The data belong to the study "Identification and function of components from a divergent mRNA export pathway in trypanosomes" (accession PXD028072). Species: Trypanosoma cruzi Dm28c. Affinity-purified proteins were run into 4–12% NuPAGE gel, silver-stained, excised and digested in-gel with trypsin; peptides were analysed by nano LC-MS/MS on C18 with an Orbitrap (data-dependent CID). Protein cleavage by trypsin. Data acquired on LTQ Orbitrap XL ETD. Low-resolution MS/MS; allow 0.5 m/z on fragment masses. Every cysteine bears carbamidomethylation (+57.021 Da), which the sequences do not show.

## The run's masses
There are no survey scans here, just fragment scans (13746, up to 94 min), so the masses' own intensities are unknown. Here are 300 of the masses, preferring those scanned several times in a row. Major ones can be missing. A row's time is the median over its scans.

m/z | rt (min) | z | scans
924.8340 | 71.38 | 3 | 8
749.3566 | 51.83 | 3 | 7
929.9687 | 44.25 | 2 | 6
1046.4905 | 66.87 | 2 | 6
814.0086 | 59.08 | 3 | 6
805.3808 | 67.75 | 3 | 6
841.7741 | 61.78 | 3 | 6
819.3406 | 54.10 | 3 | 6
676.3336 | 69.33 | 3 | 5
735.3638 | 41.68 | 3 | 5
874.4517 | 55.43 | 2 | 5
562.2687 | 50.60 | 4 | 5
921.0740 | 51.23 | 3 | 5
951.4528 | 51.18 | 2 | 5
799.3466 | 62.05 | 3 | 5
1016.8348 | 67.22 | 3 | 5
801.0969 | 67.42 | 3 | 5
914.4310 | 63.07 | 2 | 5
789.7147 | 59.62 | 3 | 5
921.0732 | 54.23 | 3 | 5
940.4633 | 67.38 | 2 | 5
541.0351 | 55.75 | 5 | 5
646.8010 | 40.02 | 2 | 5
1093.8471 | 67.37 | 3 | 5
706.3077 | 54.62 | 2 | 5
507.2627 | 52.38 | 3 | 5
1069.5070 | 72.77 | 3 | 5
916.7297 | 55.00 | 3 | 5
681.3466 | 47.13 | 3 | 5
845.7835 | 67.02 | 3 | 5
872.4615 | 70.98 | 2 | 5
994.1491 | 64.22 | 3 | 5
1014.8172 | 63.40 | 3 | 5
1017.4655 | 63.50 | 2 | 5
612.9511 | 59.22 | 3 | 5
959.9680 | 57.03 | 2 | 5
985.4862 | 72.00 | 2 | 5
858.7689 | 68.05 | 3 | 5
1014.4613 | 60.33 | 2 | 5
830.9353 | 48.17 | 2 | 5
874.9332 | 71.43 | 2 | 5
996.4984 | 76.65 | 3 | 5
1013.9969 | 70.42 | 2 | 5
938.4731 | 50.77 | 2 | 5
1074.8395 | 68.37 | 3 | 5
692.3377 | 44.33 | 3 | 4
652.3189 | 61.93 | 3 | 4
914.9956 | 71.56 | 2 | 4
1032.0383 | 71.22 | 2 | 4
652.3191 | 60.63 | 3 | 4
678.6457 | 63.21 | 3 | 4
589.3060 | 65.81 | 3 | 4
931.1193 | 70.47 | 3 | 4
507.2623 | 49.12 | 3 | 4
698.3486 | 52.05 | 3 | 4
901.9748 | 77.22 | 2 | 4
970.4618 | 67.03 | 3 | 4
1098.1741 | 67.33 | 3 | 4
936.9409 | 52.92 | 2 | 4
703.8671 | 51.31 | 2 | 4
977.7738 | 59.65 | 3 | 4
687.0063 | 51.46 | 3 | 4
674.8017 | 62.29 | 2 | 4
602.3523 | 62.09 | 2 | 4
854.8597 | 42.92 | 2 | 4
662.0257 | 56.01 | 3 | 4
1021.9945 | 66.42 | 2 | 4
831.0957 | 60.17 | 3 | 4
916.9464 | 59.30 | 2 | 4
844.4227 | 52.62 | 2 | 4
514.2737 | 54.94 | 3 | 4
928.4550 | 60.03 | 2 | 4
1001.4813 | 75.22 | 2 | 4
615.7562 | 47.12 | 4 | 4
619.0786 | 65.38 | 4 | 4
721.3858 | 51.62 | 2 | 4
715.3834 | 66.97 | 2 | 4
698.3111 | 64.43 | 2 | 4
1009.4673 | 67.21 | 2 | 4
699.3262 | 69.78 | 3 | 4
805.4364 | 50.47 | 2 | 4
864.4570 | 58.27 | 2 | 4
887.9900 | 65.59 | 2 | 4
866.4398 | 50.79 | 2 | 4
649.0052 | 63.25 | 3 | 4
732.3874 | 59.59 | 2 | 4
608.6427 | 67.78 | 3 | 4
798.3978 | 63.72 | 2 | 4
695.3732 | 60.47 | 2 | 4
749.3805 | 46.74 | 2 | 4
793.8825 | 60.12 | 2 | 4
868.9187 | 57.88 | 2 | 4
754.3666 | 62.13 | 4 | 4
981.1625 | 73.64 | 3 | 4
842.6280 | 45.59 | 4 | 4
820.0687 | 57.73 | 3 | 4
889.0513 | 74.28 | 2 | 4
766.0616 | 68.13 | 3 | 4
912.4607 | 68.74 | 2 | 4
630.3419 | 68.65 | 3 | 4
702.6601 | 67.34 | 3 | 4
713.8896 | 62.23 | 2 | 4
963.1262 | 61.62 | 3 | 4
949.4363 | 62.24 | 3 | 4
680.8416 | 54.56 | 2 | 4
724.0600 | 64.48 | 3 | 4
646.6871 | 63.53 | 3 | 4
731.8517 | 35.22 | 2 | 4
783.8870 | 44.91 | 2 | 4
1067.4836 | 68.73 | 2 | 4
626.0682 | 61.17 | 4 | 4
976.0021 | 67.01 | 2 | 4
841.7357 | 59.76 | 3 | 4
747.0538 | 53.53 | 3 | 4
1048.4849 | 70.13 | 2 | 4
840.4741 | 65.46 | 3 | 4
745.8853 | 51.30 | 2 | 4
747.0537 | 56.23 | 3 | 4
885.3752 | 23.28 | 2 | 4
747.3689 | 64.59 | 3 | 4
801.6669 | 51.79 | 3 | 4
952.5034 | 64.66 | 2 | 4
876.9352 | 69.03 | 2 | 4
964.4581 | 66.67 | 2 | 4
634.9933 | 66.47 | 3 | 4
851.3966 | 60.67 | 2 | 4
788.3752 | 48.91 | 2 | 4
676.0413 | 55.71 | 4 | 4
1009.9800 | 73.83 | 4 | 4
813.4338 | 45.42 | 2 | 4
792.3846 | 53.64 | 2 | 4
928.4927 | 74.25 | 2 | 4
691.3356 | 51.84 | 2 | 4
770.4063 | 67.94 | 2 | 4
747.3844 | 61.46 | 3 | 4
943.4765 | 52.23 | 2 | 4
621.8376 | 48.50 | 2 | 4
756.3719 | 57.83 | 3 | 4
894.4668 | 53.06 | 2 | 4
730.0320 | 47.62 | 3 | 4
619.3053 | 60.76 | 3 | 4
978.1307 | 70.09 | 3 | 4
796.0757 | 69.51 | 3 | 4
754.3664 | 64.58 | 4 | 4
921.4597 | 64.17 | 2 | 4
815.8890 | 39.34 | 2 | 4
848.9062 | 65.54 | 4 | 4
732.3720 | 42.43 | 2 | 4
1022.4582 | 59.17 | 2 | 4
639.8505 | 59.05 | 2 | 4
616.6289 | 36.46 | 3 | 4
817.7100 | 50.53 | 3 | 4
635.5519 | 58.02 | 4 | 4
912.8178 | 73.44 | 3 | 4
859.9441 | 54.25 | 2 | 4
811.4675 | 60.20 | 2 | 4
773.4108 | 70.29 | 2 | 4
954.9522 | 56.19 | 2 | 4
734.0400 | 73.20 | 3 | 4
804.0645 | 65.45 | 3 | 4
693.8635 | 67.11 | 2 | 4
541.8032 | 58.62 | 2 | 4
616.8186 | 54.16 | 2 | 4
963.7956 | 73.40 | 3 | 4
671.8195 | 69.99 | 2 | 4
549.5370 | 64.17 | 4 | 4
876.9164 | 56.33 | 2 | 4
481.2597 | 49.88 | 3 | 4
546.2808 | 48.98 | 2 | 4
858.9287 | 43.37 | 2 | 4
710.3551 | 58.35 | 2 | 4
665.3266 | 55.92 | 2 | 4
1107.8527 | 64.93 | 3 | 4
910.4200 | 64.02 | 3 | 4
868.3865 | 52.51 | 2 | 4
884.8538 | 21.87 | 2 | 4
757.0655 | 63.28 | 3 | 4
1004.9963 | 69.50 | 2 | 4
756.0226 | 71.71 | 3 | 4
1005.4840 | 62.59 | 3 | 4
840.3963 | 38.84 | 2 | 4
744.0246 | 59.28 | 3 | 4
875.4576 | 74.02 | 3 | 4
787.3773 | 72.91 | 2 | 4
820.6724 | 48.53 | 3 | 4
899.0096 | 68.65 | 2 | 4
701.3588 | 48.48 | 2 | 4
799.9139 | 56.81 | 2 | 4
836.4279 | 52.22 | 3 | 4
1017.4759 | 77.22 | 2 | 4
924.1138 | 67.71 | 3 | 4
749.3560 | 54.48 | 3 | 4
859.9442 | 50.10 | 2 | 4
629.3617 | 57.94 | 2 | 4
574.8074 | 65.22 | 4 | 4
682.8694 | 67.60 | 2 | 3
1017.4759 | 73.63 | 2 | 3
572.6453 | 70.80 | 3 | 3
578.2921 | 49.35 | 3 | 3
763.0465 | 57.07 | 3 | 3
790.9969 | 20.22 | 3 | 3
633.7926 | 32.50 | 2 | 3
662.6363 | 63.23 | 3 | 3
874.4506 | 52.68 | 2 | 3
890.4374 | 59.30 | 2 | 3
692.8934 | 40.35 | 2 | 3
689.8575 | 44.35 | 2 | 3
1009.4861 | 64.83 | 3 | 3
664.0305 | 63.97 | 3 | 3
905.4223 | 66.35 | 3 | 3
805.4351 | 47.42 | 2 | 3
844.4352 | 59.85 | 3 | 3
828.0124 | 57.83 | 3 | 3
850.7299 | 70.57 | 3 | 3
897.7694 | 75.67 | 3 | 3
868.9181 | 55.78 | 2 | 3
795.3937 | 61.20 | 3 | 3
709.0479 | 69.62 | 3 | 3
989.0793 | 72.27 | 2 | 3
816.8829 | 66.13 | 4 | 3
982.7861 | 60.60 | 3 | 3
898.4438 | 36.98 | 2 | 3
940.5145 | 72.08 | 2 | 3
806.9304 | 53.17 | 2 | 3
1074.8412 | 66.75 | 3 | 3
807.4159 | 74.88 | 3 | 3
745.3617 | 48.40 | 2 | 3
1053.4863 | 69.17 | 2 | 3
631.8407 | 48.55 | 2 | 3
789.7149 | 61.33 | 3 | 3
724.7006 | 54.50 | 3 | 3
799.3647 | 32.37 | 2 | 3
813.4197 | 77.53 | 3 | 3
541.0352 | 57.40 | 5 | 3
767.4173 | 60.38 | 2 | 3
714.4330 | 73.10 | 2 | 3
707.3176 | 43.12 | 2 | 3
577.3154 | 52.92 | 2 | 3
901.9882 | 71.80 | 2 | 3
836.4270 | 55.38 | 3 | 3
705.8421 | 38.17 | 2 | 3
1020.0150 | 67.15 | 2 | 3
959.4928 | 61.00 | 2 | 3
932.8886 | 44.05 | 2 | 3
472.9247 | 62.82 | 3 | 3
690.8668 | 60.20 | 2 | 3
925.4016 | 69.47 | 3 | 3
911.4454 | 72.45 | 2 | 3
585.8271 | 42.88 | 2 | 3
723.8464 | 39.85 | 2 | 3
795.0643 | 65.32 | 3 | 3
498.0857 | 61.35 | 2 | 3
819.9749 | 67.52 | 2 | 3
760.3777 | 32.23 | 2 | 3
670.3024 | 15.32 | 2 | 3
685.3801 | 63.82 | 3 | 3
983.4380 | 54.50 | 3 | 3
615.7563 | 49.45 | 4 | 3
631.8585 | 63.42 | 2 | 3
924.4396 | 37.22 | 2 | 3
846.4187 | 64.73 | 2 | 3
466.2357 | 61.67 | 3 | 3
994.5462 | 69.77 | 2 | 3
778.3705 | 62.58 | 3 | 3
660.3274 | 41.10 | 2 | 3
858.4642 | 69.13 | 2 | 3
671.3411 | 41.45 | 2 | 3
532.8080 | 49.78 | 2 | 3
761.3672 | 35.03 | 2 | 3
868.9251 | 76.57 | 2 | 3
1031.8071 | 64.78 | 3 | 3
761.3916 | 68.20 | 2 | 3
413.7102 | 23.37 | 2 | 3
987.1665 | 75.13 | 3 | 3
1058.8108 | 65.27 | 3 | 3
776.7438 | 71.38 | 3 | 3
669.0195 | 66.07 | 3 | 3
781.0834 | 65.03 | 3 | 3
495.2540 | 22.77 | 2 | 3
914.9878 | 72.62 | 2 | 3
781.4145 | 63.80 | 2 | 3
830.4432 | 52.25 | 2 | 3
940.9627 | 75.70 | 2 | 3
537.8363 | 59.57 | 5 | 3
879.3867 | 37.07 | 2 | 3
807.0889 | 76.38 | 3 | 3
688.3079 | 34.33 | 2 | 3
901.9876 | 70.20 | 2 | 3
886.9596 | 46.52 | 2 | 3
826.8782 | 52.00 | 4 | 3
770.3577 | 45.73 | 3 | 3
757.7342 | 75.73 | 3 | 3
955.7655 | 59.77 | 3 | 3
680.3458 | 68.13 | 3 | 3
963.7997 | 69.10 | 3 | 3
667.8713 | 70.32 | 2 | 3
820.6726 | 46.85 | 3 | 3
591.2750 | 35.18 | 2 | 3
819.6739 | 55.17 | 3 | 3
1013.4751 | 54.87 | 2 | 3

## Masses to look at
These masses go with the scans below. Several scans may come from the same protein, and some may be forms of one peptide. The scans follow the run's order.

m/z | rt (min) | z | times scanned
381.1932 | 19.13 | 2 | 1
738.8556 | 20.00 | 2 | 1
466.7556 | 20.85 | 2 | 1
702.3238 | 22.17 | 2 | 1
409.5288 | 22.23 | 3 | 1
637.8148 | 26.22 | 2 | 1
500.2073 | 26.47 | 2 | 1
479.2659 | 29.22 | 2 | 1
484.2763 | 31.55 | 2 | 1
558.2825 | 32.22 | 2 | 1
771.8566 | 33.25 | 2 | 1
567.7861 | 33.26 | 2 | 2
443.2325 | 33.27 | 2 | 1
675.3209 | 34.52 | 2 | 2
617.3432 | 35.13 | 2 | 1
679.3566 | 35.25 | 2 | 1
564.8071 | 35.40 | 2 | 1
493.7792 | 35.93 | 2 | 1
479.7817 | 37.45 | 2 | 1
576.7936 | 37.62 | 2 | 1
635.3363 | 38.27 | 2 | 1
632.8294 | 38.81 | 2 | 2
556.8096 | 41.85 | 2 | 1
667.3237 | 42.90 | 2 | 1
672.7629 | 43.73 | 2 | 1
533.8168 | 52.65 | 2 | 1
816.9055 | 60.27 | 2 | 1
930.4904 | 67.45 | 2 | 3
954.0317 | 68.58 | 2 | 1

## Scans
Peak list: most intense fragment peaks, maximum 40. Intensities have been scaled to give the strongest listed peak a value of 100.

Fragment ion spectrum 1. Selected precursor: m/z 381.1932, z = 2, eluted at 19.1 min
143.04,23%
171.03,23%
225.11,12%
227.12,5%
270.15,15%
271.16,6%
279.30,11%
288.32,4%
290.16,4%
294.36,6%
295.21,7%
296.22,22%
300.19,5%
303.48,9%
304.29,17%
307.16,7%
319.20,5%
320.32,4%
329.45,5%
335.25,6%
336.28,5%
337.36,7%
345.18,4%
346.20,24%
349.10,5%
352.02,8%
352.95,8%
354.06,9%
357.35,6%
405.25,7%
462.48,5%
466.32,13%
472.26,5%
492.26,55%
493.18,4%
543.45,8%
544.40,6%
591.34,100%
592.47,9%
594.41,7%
Sequence: GIVSDDR (prob. 99%)
Protein: Putative 60S ribosomal protein L6 (C4B63_246g6, A0A2V2V043)
Labelled peaks: 143.04 [a2], 171.03 [b2], 270.15 [b3], 290.16 [y2], 296.22 [y5(2+)], 352.95 [y6(2+)], 357.35 [b4], 405.25 [y3], 472.26 [b5], 492.26 [y4], 493.18 [y4 isotope], 591.34 [y5], 592.47 [y5 isotope]

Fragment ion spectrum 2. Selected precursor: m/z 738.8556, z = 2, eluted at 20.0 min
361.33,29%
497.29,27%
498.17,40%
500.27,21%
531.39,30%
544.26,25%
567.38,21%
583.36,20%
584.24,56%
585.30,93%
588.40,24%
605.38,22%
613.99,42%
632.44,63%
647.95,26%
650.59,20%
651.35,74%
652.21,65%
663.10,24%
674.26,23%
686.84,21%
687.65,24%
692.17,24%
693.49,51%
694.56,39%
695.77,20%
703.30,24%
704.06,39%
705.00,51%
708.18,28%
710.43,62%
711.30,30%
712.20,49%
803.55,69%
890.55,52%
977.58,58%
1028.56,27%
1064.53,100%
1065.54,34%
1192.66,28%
Sequence: AAAAQSSSGNTGLGER (prob. 99%)
Protein: Amastin (TCDM_09277, V5AQB9)
Labelled peaks: 361.33 [y3], 500.27 [b6], 531.39 [y5], 632.44 [y6], 803.55 [y8], 890.55 [y9], 977.58 [y10], 1064.53 [y11], 1065.54 [y11 isotope], 1192.66 [y12]

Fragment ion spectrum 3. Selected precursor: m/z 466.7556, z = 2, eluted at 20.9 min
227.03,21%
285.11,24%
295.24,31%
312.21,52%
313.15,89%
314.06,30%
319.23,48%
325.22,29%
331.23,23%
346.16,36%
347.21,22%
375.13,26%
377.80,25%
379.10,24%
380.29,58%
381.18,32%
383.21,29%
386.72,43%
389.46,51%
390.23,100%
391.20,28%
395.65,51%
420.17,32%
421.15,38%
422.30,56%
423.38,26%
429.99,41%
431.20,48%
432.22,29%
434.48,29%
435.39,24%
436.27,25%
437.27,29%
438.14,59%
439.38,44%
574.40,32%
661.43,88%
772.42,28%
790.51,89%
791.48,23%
Sequence: AAESLAATAK (prob. 99%)
Protein: Fatty acyl CoA synthetase 2 (TCDM_06206, V5BLJ2)
Labelled peaks: 319.23 [y3], 331.23 [a4 or y7(2+)], 390.23 [y4], 391.20 [y4 isotope], 431.20 [y9(2+)], 574.40 [y6], 661.43 [y7], 772.42 [y8-18], 790.51 [y8], 791.48 [y8 isotope]

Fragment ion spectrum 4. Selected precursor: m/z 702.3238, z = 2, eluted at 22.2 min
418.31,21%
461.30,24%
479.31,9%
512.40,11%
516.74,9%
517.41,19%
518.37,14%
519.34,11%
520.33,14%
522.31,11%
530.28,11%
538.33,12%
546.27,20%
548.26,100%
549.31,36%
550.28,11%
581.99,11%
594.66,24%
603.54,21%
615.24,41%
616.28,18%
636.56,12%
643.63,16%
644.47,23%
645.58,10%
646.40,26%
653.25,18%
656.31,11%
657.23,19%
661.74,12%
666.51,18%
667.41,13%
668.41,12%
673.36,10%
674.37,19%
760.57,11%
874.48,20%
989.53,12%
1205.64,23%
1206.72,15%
Sequence: VVDTDNNEVQDR (prob. 99%)
Protein: Uncharacterized protein (TCDM_05913, V5BHS0)
Labelled peaks: 418.31 [y3], 512.40 [b5-18], 517.41 [y4], 530.28 [b5], 603.54 [y10(2+)], 644.47 [b6], 645.58 [b6 isotope], 646.40 [y5], 760.57 [y6], 874.48 [y7], 989.53 [y8], 1205.64 [y10], 1206.72 [y10 isotope]

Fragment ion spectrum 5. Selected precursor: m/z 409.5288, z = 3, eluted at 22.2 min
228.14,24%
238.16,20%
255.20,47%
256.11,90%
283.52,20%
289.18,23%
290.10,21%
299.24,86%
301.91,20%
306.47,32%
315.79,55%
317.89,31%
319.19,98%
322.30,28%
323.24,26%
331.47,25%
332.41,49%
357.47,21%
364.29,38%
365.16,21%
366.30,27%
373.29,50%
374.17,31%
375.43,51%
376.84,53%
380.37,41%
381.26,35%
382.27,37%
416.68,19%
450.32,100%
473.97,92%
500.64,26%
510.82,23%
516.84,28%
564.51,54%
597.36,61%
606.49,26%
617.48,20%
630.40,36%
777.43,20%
Sequence: VKSEGEFMGDK (prob. 99%)
Protein: Putative 60S ribosomal protein L6 (C4B63_246g6, A0A2V2V043)
Labelled peaks: 228.14 [b2], 299.24 [y5(2+)], 315.79 [b6(2+)], 319.19 [y3], 376.84 [y10(3+)], 450.32 [y4], 500.64 [y9(2+)], 564.51 [y10(2+)], 597.36 [y5], 630.40 [b6], 777.43 [b7]

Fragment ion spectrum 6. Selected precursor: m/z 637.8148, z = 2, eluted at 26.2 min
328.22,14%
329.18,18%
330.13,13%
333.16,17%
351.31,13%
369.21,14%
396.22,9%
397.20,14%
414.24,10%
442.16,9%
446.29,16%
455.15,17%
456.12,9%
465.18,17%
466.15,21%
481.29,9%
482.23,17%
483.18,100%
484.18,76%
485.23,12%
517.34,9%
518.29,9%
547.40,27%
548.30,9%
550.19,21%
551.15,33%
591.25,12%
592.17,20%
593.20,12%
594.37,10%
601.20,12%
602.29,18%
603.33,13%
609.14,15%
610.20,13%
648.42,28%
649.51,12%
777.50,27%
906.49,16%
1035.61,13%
Sequence: (pyro)-QKEEETTLASR (prob. 99%)
Protein: EF-hand domain-containing family member C2 (TCDM_07645, V5DA42)
Labelled peaks: 333.16 [y3], 351.31 [b3-18], 369.21 [b3], 446.29 [y4], 481.29 [b4-17], 518.29 [y9(2+)], 547.40 [y5], 548.30 [y5 isotope], 551.15 [b10(2+)], 648.42 [y6], 649.51 [y6 isotope], 777.50 [y7], 906.49 [y8], 1035.61 [y9]

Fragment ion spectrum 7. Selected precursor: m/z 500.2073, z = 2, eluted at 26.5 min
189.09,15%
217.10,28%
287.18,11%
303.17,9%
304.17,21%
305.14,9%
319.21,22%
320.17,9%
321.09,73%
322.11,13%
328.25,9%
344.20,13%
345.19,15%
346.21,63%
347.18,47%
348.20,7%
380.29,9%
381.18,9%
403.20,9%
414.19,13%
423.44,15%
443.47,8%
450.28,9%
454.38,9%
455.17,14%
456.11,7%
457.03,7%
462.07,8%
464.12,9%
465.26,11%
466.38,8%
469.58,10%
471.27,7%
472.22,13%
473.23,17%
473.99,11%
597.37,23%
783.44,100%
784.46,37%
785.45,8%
Compared with scan 5, this peptide measures about 227.16 Da lighter. Recurring here: that scan's y3, y4 and y5. Moved by the same mass: scan 5's b6 to 403.20 (b4 here).
Sequence: SEGEFMGDK (prob. 99%)
Protein: Putative 60S ribosomal protein L6 (C4B63_246g6, A0A2V2V043)
Labelled peaks: 189.09 [a2], 217.10 [b2], 319.21 [y3], 403.20 [b4], 450.28 [y4], 597.37 [y5], 783.44 [y7], 784.46 [y7 isotope]

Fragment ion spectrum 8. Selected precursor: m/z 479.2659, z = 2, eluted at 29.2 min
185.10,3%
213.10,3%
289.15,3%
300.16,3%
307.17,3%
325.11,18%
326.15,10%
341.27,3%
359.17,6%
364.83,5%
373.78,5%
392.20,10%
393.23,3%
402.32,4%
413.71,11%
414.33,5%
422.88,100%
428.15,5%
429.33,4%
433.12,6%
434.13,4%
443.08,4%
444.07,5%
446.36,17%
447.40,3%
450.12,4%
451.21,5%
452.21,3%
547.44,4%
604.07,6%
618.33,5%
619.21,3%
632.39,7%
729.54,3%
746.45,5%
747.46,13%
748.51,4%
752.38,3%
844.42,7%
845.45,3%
Sequence: LPDSVPTTK (prob. 98%)
Protein: Putative acyl-CoA dehydrogenase (C4B63_137g1, A0A2V2UP04)
Labelled peaks: 326.15 [b3], 413.71 [y8-18(2+)], 422.88 [y8(2+)], 446.36 [y4], 447.40 [y4 isotope], 632.39 [y6], 747.46 [y7], 748.51 [y7 isotope], 844.42 [y8], 845.45 [y8 isotope]

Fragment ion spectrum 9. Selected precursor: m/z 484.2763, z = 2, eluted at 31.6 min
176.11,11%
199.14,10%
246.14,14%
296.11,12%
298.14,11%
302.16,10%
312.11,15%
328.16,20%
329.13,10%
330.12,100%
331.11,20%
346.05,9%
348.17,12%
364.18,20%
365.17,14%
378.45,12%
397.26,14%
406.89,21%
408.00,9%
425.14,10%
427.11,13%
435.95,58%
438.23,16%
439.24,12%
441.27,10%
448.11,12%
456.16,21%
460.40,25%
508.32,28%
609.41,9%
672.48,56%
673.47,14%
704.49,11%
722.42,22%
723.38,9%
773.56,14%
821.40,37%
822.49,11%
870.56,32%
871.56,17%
Sequence: PPTPDTIVK (prob. 99%)
Protein: Hydrolase (TCDM_05110, V5BER0)
Labelled peaks: 246.14 [y2], 296.11 [b3], 435.95 [y8(2+)], 460.40 [y4], 508.32 [b5], 609.41 [b6], 672.48 [y6], 673.47 [y6 isotope], 704.49 [b7-18], 722.42 [b7], 723.38 [b7 isotope], 773.56 [y7], 821.40 [b8], 822.49 [b8 isotope], 870.56 [y8], 871.56 [y8 isotope]

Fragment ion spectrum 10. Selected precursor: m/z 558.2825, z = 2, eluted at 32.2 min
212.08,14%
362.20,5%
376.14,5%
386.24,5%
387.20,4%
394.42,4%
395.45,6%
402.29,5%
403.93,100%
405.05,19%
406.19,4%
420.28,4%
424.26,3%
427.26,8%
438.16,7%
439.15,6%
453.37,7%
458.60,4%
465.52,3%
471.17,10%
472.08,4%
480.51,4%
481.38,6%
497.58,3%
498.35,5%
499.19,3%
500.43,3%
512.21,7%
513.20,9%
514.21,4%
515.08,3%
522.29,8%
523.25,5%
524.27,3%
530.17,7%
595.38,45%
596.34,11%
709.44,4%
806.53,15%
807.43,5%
Sequence: (pyro)-QVVPNPAHDR (prob. 99%)
Protein: Tripartite attachment complex protein 102 (C3747_83g60, A0A2V2WKC7)
Labelled peaks: 403.93 [y7(2+)], 427.26 [y3], 453.37 [y8(2+)], 471.17 [b9(2+)], 481.38 [y4-17], 498.35 [y4], 595.38 [y5], 596.34 [y5 isotope], 709.44 [y6], 806.53 [y7], 807.43 [y7 isotope]

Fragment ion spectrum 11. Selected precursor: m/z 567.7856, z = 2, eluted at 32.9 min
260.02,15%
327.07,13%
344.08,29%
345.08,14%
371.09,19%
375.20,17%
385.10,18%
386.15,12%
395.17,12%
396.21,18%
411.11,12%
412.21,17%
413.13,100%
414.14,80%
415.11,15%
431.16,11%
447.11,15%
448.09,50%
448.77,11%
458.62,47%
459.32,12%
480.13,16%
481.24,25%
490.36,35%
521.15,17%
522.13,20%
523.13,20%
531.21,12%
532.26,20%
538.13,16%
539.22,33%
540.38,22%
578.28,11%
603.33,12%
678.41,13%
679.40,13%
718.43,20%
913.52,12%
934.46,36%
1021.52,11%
Sequence: ISSEDIDTVR (prob. 99%)
Protein: ATP-dependent DEAD/H RNA helicase (TCDM_00363, V5DU12)
Labelled peaks: 375.20 [y3], 490.36 [y4], 532.26 [b5], 603.33 [y5], 718.43 [y6], 934.46 [y8], 1021.52 [y9]

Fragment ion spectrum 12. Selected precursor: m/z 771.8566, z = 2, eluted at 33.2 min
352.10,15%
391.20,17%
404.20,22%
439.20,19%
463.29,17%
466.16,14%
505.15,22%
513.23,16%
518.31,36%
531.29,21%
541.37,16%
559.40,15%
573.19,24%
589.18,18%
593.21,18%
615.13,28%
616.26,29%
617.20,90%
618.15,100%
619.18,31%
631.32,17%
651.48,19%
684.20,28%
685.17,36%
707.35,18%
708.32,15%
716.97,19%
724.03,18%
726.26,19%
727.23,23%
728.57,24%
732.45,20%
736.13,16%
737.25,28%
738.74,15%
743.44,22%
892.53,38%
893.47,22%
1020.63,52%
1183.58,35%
Sequence: GSDVYQCTLNQTR at M+1 (prob. 99%)
Protein: Poly [ADP-ribose] polymerase (TCDM_07478, V5BIU4)
Labelled peaks: 404.20 [y3], 518.31 [y4], 631.32 [y5], 732.45 [y6], 892.53 [y7], 893.47 [y7 isotope], 1020.63 [y8], 1183.58 [y9]

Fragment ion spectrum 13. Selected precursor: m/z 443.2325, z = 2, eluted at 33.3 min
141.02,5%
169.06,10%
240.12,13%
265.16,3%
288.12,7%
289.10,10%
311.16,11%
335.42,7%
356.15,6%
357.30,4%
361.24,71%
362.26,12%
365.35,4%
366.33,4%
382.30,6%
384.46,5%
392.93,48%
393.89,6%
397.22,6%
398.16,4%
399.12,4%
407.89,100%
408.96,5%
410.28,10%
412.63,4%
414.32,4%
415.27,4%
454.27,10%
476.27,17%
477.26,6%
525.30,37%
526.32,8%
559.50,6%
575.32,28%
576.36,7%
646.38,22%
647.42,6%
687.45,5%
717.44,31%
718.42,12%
Sequence: APAAVDWR (prob. 99%)
Protein: Putative cysteine peptidase (C4B63_202g27, A0A2V2UR75)
Labelled peaks: 169.06 [b2], 240.12 [b3], 311.16 [b4], 361.24 [y2], 362.26 [y2 isotope], 382.30 [a5], 407.89 [y7(2+)], 410.28 [b5], 476.27 [y3], 477.26 [y3 isotope], 525.30 [b6], 526.32 [b6 isotope], 575.32 [y4], 576.36 [y4 isotope], 646.38 [y5], 647.42 [y5 isotope], 717.44 [y6], 718.42 [y6 isotope]

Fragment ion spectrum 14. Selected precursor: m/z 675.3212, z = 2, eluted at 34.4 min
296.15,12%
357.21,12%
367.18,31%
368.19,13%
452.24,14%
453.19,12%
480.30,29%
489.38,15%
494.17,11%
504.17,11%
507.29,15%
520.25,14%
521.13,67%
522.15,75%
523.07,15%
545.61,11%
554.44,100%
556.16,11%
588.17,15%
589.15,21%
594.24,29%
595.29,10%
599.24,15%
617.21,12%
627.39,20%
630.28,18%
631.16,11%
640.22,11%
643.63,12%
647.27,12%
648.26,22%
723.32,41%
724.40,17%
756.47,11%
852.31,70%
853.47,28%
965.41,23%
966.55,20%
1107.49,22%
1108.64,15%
Sequence: EIAALEESM(ox)NAR (prob. 99%)
Protein: Calpain catalytic domain-containing protein (ECC02_003625, A0A7J6YAA1)
Labelled peaks: 296.15 [b3-18], 357.21 [a4], 367.18 [b4-18], 480.30 [b5-18], 507.29 [y4], 554.44 [y10(2+)], 594.24 [y5], 595.29 [y5 isotope], 627.39 [b6], 723.32 [y6], 724.40 [y6 isotope], 756.47 [b7], 852.31 [y7], 853.47 [y7 isotope], 965.41 [y8], 1107.49 [y10], 1108.64 [y10 isotope]

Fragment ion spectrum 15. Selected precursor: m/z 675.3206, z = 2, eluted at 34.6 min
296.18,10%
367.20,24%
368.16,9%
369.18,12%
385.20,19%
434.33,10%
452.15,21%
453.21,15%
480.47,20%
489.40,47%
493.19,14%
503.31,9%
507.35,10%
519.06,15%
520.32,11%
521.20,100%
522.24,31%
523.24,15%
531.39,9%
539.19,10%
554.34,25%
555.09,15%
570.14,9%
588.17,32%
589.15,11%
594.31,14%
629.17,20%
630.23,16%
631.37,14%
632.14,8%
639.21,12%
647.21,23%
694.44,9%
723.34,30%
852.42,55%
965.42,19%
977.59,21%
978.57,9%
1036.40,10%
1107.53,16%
Same precursor as scan 14 and at about the same time. The peaks in common include that scan's y4, y5, y6, y7, y8, y10 and y10(2+).
Sequence: EIAALEESM(ox)NAR (prob. 99%)
Protein: Calpain catalytic domain-containing protein (ECC02_003625, A0A7J6YAA1)
Labelled peaks: 296.18 [b3-18], 367.20 [b4-18], 368.16 [b4-18 isotope], 385.20 [b4], 507.35 [y4], 519.06 [y9(2+)], 554.34 [y10(2+)], 594.31 [y5], 723.34 [y6], 852.42 [y7], 965.42 [y8], 1036.40 [y9], 1107.53 [y10]

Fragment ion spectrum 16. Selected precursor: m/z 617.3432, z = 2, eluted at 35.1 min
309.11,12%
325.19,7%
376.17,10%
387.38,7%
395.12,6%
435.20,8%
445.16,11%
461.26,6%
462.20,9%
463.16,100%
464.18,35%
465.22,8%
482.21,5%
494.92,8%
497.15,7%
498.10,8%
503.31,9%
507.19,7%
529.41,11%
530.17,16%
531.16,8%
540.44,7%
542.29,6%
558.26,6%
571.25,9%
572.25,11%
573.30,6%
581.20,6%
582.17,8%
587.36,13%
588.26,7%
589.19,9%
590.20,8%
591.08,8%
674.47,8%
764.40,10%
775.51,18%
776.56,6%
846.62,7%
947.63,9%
Sequence: TGQTATSSLVLR (prob. 99%)
Protein: Ribosome assembly factor mrt4 (C3747_33g238, A0A2V2X1L5)
Labelled peaks: 387.38 [y3], 529.41 [y10-18(2+)], 542.29 [b6-18], 587.36 [y5], 674.47 [y6], 775.51 [y7], 776.56 [y7 isotope], 846.62 [y8], 947.63 [y9]

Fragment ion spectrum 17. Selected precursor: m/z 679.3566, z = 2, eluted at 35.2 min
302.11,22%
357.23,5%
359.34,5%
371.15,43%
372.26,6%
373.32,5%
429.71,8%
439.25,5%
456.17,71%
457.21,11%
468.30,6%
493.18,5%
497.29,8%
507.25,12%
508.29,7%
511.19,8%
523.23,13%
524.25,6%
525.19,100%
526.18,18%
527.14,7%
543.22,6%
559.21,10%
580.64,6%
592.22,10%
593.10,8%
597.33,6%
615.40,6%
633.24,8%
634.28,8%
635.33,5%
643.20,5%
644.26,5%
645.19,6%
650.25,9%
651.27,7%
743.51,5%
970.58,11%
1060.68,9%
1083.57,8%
Sequence: (fo)-GIVSDDRAQLQK (prob. 70%); or GIVS(fo)DDRAQLQK (prob. 5%)
Protein: Putative 60S ribosomal protein L6 (C4B63_246g6, A0A2V2V043), if the peptide is right
Labelled peaks, assuming the first: 357.23 [a4], 580.64 [y10(2+)], 597.33 [b6-18], 615.40 [b6], 970.58 [b9], 1060.68 [y9], 1083.57 [b10]

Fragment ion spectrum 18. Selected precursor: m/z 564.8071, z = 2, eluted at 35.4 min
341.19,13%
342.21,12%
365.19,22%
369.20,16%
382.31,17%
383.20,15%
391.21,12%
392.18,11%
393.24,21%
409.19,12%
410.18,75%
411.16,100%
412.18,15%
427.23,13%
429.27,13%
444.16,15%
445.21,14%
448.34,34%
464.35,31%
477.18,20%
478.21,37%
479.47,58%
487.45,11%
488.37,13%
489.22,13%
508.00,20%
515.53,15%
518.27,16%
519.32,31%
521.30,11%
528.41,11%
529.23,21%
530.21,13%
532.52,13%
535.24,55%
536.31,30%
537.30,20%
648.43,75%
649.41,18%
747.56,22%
Sequence: NGPLVISGPM(ox)K (prob. 99%)
Protein: Putative 60S ribosomal protein L6 (C4B63_246g6, A0A2V2V043)
Labelled peaks: 382.31 [b4], 391.21 [y3], 448.34 [y4], 464.35 [b5-17], 479.47 [y9(2+)], 508.00 [y10(2+)], 518.27 [y5-17], 535.24 [y5], 648.43 [y6], 649.41 [y6 isotope], 747.56 [y7]

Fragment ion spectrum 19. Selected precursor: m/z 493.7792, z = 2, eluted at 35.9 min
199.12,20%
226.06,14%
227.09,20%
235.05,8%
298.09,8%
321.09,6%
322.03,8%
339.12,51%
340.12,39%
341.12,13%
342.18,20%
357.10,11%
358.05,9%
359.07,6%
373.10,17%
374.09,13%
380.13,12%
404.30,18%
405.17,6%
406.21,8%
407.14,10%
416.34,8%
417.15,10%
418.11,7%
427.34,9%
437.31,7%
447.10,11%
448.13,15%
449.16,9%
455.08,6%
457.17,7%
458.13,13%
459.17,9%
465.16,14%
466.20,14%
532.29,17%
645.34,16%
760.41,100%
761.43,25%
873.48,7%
Sequence: LLDIQGEAK (prob. 99%)
Protein: Putative acyl-CoA dehydrogenase (C4B63_137g1, A0A2V2UP04)
Labelled peaks: 199.12 [a2], 227.09 [b2], 342.18 [b3], 404.30 [y4], 405.17 [y4 isotope], 427.34 [a4], 532.29 [y5], 645.34 [y6], 760.41 [y7], 761.43 [y7 isotope], 873.48 [y8]

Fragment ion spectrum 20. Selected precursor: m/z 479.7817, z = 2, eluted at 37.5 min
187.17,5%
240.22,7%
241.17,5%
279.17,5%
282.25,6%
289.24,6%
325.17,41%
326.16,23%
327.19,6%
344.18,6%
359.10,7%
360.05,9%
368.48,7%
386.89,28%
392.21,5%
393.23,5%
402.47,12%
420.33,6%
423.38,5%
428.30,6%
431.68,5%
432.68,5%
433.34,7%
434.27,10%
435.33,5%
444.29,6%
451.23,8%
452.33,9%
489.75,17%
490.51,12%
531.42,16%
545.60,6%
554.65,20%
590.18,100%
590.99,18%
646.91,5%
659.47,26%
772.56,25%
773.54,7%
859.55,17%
Sequence: VSLQEIAAK (prob. 99%)
Protein: Putative I/6 autoantigen (C4B63_49g56, A0A2V2V2Z7)
Labelled peaks: 187.17 [b2], 282.25 [b3-18], 289.24 [y3], 386.89 [y7(2+)], 402.47 [y4], 428.30 [b4], 531.42 [y5], 659.47 [y6], 772.56 [y7], 773.54 [y7 isotope], 859.55 [y8]

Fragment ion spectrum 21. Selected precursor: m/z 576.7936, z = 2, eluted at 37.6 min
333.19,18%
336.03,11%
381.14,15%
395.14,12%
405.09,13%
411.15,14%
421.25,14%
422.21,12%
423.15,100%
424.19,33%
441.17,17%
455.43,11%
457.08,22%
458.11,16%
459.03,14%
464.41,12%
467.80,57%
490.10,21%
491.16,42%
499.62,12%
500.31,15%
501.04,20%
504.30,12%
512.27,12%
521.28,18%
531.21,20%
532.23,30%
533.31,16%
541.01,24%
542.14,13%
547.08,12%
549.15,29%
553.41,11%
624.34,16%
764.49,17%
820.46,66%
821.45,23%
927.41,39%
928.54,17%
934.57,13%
Sequence: AFNPVASYQR (prob. 80%)
Protein: Uncharacterized protein (TCDM_04378, V5BR17), if the peptide is right
Labelled peaks: 333.19 [b3], 467.80 [y8(2+)], 512.27 [b5-17], 553.41 [y4], 624.34 [y5], 820.46 [y7], 821.45 [y7 isotope], 934.57 [y8]

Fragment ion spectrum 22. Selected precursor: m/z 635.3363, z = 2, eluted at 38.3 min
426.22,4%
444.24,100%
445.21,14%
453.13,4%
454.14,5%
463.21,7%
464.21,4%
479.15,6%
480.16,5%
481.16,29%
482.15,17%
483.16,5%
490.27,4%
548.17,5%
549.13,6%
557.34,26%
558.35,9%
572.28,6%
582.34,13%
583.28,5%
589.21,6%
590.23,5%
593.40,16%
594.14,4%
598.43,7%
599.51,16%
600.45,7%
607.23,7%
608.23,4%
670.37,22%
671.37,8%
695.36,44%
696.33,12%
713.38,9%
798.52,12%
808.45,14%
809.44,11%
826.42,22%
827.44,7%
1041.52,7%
Sequence: EVDQQLLPAEK (prob. 99%)
Protein: Pyruvate dehydrogenase E1 component subunit alpha (TCDM_05264, V5AZ52)
Labelled peaks: 426.22 [y4-18], 444.24 [y4], 445.21 [y4 isotope], 454.14 [b4-18], 557.34 [y5], 558.35 [y5 isotope], 572.28 [a5], 582.34 [b5-18], 670.37 [y6], 671.37 [y6 isotope], 695.36 [b6-18], 713.38 [b6], 798.52 [y7], 808.45 [b7-18], 826.42 [b7], 827.44 [b7 isotope], 1041.52 [y9]

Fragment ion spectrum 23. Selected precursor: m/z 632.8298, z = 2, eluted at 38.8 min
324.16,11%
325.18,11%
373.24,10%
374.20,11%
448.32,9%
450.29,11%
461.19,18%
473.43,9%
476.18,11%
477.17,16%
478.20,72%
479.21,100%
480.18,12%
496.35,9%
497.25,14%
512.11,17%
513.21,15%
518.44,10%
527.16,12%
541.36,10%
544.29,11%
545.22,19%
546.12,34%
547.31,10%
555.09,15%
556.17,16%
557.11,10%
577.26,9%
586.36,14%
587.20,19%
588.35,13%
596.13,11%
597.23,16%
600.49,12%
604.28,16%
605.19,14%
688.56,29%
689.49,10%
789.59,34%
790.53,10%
Sequence: GVDGFTGSAVQVK (prob. 99%)
Protein: DUF2817 domain-containing protein (C3747_28g37, A0A2V2X4C2)
Labelled peaks: 374.20 [y3], 448.32 [a5], 473.43 [y4], 476.18 [b5], 544.29 [y5], 546.12 [y11-18(2+)], 577.26 [b6], 688.56 [y7], 689.49 [y7 isotope], 789.59 [y8], 790.53 [y8 isotope]

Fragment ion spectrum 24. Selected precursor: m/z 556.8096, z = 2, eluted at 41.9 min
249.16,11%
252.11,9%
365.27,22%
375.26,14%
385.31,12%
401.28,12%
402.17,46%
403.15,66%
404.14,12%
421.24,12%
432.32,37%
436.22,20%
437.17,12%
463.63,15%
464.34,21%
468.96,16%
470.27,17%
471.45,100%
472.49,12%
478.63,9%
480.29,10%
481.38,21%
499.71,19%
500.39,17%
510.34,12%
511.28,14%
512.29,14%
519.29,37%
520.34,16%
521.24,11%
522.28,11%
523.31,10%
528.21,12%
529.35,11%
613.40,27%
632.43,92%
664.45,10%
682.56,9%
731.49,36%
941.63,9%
Compared with scan 18, this peptide measures about 15.99 Da lighter. Moved by the same mass: that scan's y3 to 375.26, y4 to 432.32, y5 to 519.29, y6 to 632.43, y7 to 731.49.
Sequence: NGPLVISGPMK (prob. 99%)
Protein: Putative 60S ribosomal protein L6 (C4B63_246g6, A0A2V2V043)
Labelled peaks: 252.11 [b3-17], 365.27 [b4-17], 375.26 [y3], 432.32 [y4], 464.34 [b5-17], 471.45 [y9(2+)], 481.38 [b5], 519.29 [y5], 520.34 [y5 isotope], 632.43 [y6], 664.45 [b7-17], 731.49 [y7], 941.63 [y9]

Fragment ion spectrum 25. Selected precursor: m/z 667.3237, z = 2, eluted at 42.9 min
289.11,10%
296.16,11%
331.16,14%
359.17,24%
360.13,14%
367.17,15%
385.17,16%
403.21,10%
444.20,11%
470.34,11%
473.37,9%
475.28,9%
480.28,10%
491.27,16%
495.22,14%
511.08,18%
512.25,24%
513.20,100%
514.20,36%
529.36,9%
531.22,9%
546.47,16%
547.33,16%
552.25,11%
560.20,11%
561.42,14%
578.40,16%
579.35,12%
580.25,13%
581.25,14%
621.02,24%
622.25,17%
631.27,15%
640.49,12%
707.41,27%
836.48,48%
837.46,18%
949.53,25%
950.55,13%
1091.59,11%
Against scan 15, this peptide measures about 15.99 Da lighter. The peaks in common include that scan's b4. Moved by the same mass: that scan's y4 to 491.27, y5 to 578.40, y6 to 707.41, y7 to 836.48, y8 to 949.53.
Sequence: EIAALEESMNAR (prob. 99%)
Protein: Calpain catalytic domain-containing protein (ECC02_003625, A0A7J6YAA1)
Labelled peaks: 296.16 [b3-18], 367.17 [b4-18], 385.17 [b4], 470.34 [a5], 473.37 [y4-18], 475.28 [y8(2+)], 480.28 [b5-18], 491.27 [y4], 511.08 [y9(2+)], 546.47 [y10(2+)], 578.40 [y5], 707.41 [y6], 836.48 [y7], 837.46 [y7 isotope], 949.53 [y8], 950.55 [y8 isotope], 1091.59 [y10]

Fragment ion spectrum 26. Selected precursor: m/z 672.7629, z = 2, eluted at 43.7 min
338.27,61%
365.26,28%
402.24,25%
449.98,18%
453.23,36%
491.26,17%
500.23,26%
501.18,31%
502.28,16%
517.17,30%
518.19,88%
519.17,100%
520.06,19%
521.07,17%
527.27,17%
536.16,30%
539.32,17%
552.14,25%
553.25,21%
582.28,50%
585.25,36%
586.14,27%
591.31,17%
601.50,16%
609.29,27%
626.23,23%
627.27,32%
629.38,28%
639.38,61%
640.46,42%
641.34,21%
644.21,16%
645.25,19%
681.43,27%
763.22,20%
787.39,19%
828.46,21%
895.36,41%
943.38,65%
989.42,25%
Sequence: none found

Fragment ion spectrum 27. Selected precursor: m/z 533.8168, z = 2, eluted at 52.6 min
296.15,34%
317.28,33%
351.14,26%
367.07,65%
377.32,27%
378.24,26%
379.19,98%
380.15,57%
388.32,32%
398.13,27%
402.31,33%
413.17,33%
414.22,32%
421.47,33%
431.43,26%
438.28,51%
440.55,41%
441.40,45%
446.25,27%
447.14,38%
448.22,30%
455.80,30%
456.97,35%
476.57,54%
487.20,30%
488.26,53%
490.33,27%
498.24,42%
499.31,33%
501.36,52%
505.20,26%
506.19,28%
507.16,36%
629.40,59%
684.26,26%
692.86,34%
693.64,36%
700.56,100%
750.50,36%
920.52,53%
Sequence: (pyro)-QIAAAQIAAVK (prob. 99%)
Protein: 2-amino-3-ketobutyrate coenzyme A ligase, mitochondrial (TCDM_09537, V5BEA8)
Labelled peaks: 296.15 [b3], 317.28 [y3], 351.14 [y7(2+)], 367.07 [b4], 388.32 [y4], 438.28 [b5], 501.36 [y5], 629.40 [y6], 700.56 [y7], 750.50 [b8], 920.52 [b10]

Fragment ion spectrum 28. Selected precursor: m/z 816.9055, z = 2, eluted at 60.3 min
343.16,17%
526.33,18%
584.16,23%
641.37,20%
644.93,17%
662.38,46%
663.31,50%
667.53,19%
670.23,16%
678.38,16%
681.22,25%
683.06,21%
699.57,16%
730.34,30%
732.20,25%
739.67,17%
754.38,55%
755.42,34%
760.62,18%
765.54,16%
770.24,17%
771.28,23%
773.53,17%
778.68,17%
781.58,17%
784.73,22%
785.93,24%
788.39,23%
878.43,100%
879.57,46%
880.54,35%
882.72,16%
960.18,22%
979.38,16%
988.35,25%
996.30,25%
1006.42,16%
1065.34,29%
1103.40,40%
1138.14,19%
Sequence: unidentified

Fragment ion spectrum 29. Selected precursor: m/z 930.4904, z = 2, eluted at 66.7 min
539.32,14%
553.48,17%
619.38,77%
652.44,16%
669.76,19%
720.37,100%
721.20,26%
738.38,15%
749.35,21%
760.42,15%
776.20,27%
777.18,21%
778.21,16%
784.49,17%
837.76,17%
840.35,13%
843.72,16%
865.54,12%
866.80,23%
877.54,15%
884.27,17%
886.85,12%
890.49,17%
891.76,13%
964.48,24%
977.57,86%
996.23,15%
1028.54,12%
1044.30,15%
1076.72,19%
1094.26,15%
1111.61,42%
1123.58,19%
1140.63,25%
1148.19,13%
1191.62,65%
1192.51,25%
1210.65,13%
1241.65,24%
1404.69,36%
Sequence: VNIENVDVSGITPDIFK (prob. 90%)
Protein: Putative 60S ribosomal protein L6 (C4B63_246g6, A0A2V2V043)
Labelled peaks: 619.38 [y5], 652.44 [b6-17], 720.37 [y6], 721.20 [y6 isotope], 784.49 [b7], 865.54 [b8-18], 890.49 [y8], 977.57 [y9], 1076.72 [y10], 1123.58 [b11-17], 1140.63 [b11], 1191.62 [y11], 1192.51 [y11 isotope], 1241.65 [b12], 1404.69 [y13]

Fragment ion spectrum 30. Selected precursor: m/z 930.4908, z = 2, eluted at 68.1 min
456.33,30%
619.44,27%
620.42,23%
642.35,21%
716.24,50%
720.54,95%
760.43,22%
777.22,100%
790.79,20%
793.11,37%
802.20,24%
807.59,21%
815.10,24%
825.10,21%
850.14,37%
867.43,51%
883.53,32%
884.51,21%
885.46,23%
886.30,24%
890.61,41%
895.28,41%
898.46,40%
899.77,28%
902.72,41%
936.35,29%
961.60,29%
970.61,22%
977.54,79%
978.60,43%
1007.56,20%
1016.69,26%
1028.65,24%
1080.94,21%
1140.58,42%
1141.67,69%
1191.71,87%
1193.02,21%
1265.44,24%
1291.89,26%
Same precursor as scan 29. Shared peaks include scan 29's b11, y5, y6, y8, y9 and y11.
Sequence: VNIENVDVSGITPDIFK (prob. 90%)
Protein: Putative 60S ribosomal protein L6 (C4B63_246g6, A0A2V2V043)
Labelled peaks: 456.33 [b4], 619.44 [y5], 720.54 [y6], 815.10 [y15-18(2+)], 883.53 [b8], 884.51 [b8 isotope], 890.61 [y8], 970.61 [b9], 977.54 [y9], 978.60 [y9 isotope], 1140.58 [b11], 1191.71 [y11]

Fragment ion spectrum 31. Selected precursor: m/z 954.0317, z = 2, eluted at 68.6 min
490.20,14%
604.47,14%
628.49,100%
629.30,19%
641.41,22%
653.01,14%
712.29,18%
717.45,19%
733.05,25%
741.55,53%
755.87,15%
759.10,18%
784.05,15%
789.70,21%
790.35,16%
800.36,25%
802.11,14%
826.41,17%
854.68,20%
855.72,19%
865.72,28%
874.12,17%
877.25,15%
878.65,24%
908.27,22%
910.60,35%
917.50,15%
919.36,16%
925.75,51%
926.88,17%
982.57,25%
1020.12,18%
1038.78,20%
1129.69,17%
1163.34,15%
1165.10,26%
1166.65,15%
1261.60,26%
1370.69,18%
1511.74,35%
Sequence: SIAADSPLNIALLPEQVR (prob. 90%)
Protein: EF-hand domain-containing family member C2 (TCDM_07645, V5DA42)
Labelled peaks: 628.49 [y5], 629.30 [y5 isotope], 741.55 [y6], 854.68 [y7], 910.60 [y17(2+)], 925.75 [y8], 926.88 [y8 isotope], 982.57 [b10], 1038.78 [y9], 1166.65 [b12]

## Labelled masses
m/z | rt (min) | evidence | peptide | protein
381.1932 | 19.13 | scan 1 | GIVSDDR | Putative 60S ribosomal protein L6 (A0A2V2V043)
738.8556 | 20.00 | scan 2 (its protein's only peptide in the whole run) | AAAAQSSSGNTGLGER | Amastin (V5AQB9) (rests on one peptide)
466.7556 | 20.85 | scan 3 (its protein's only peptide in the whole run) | AAESLAATAK | Fatty acyl CoA synthetase 2 (V5BLJ2) (rests on one peptide)
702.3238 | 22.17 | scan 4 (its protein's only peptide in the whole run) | VVDTDNNEVQDR | Uncharacterized protein (V5BHS0) (rests on one peptide)
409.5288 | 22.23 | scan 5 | VKSEGEFMGDK | Putative 60S ribosomal protein L6 (A0A2V2V043)
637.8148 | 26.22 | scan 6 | (pyro)-QKEEETTLASR | EF-hand domain-containing family member C2 (V5DA42)
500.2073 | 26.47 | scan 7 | SEGEFMGDK | Putative 60S ribosomal protein L6 (A0A2V2V043)
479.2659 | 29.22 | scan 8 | LPDSVPTTK | Putative acyl-CoA dehydrogenase (A0A2V2UP04)
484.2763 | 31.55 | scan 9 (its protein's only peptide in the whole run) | PPTPDTIVK | Hydrolase (V5BER0) (rests on one peptide)
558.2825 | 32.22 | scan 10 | (pyro)-QVVPNPAHDR | Tripartite attachment complex protein 102 (A0A2V2WKC7)
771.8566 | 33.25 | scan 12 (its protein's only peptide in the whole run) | GSDVYQCTLNQTR at M+1 | Poly [ADP-ribose] polymerase (V5BIU4) (rests on one peptide)
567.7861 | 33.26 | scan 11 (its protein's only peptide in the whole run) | ISSEDIDTVR | ATP-dependent DEAD/H RNA helicase (V5DU12) (rests on one peptide)
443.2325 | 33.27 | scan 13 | APAAVDWR | Putative cysteine peptidase (A0A2V2UR75)
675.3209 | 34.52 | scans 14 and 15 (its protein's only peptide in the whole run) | EIAALEESM(ox)NAR | Calpain catalytic domain-containing protein (A0A7J6YAA1) (rests on one peptide)
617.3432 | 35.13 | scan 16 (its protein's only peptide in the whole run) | TGQTATSSLVLR | Ribosome assembly factor mrt4 (A0A2V2X1L5) (rests on one peptide)
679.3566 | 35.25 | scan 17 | (fo)-GIVSDDRAQLQK (uncertain) | Putative 60S ribosomal protein L6 (A0A2V2V043), if the peptide is right
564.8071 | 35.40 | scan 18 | NGPLVISGPM(ox)K | Putative 60S ribosomal protein L6 (A0A2V2V043)
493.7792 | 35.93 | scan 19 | LLDIQGEAK | Putative acyl-CoA dehydrogenase (A0A2V2UP04)
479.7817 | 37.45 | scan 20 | VSLQEIAAK | Putative I/6 autoantigen (A0A2V2V2Z7)
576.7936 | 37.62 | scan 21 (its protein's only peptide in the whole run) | AFNPVASYQR (uncertain) | Uncharacterized protein (V5BR17), if the peptide is right (rests on one peptide)
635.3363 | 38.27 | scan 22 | EVDQQLLPAEK | Pyruvate dehydrogenase E1 component subunit alpha (V5AZ52)
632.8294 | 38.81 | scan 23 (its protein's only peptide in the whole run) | GVDGFTGSAVQVK | DUF2817 domain-containing protein (A0A2V2X4C2) (rests on one peptide)
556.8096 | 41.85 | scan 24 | NGPLVISGPMK | Putative 60S ribosomal protein L6 (A0A2V2V043)
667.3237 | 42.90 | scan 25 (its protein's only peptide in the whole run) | EIAALEESMNAR | Calpain catalytic domain-containing protein (A0A7J6YAA1) (rests on one peptide)
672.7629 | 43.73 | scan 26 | unknown | -
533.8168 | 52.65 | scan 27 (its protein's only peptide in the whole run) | (pyro)-QIAAAQIAAVK | 2-amino-3-ketobutyrate coenzyme A ligase, mitochondrial (V5BEA8) (rests on one peptide)
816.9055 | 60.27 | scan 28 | unknown | -
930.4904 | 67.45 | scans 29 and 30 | VNIENVDVSGITPDIFK | Putative 60S ribosomal protein L6 (A0A2V2V043)
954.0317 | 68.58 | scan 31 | SIAADSPLNIALLPEQVR | EF-hand domain-containing family member C2 (V5DA42)

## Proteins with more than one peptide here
- Scans 1, 5, 7, 18, 24, 29 and 30: 5 peptides of Putative 60S ribosomal protein L6 (C4B63_246g6, A0A2V2V043). These scans cover residues 58-68, 89-105, 113-123 and 142-148 of its 193 residues. Scan 17 may belong here too.
- Scans 6 and 31: 2 peptides of EF-hand domain-containing family member C2 (TCDM_07645, V5DA42). These scans cover residues 230-247 and 651-661 of its 759 residues.
- Scans 8 and 19: 2 peptides of Putative acyl-CoA dehydrogenase (C4B63_137g1, A0A2V2UP04). These scans cover residues 241-249 and 394-402 of its 624 residues.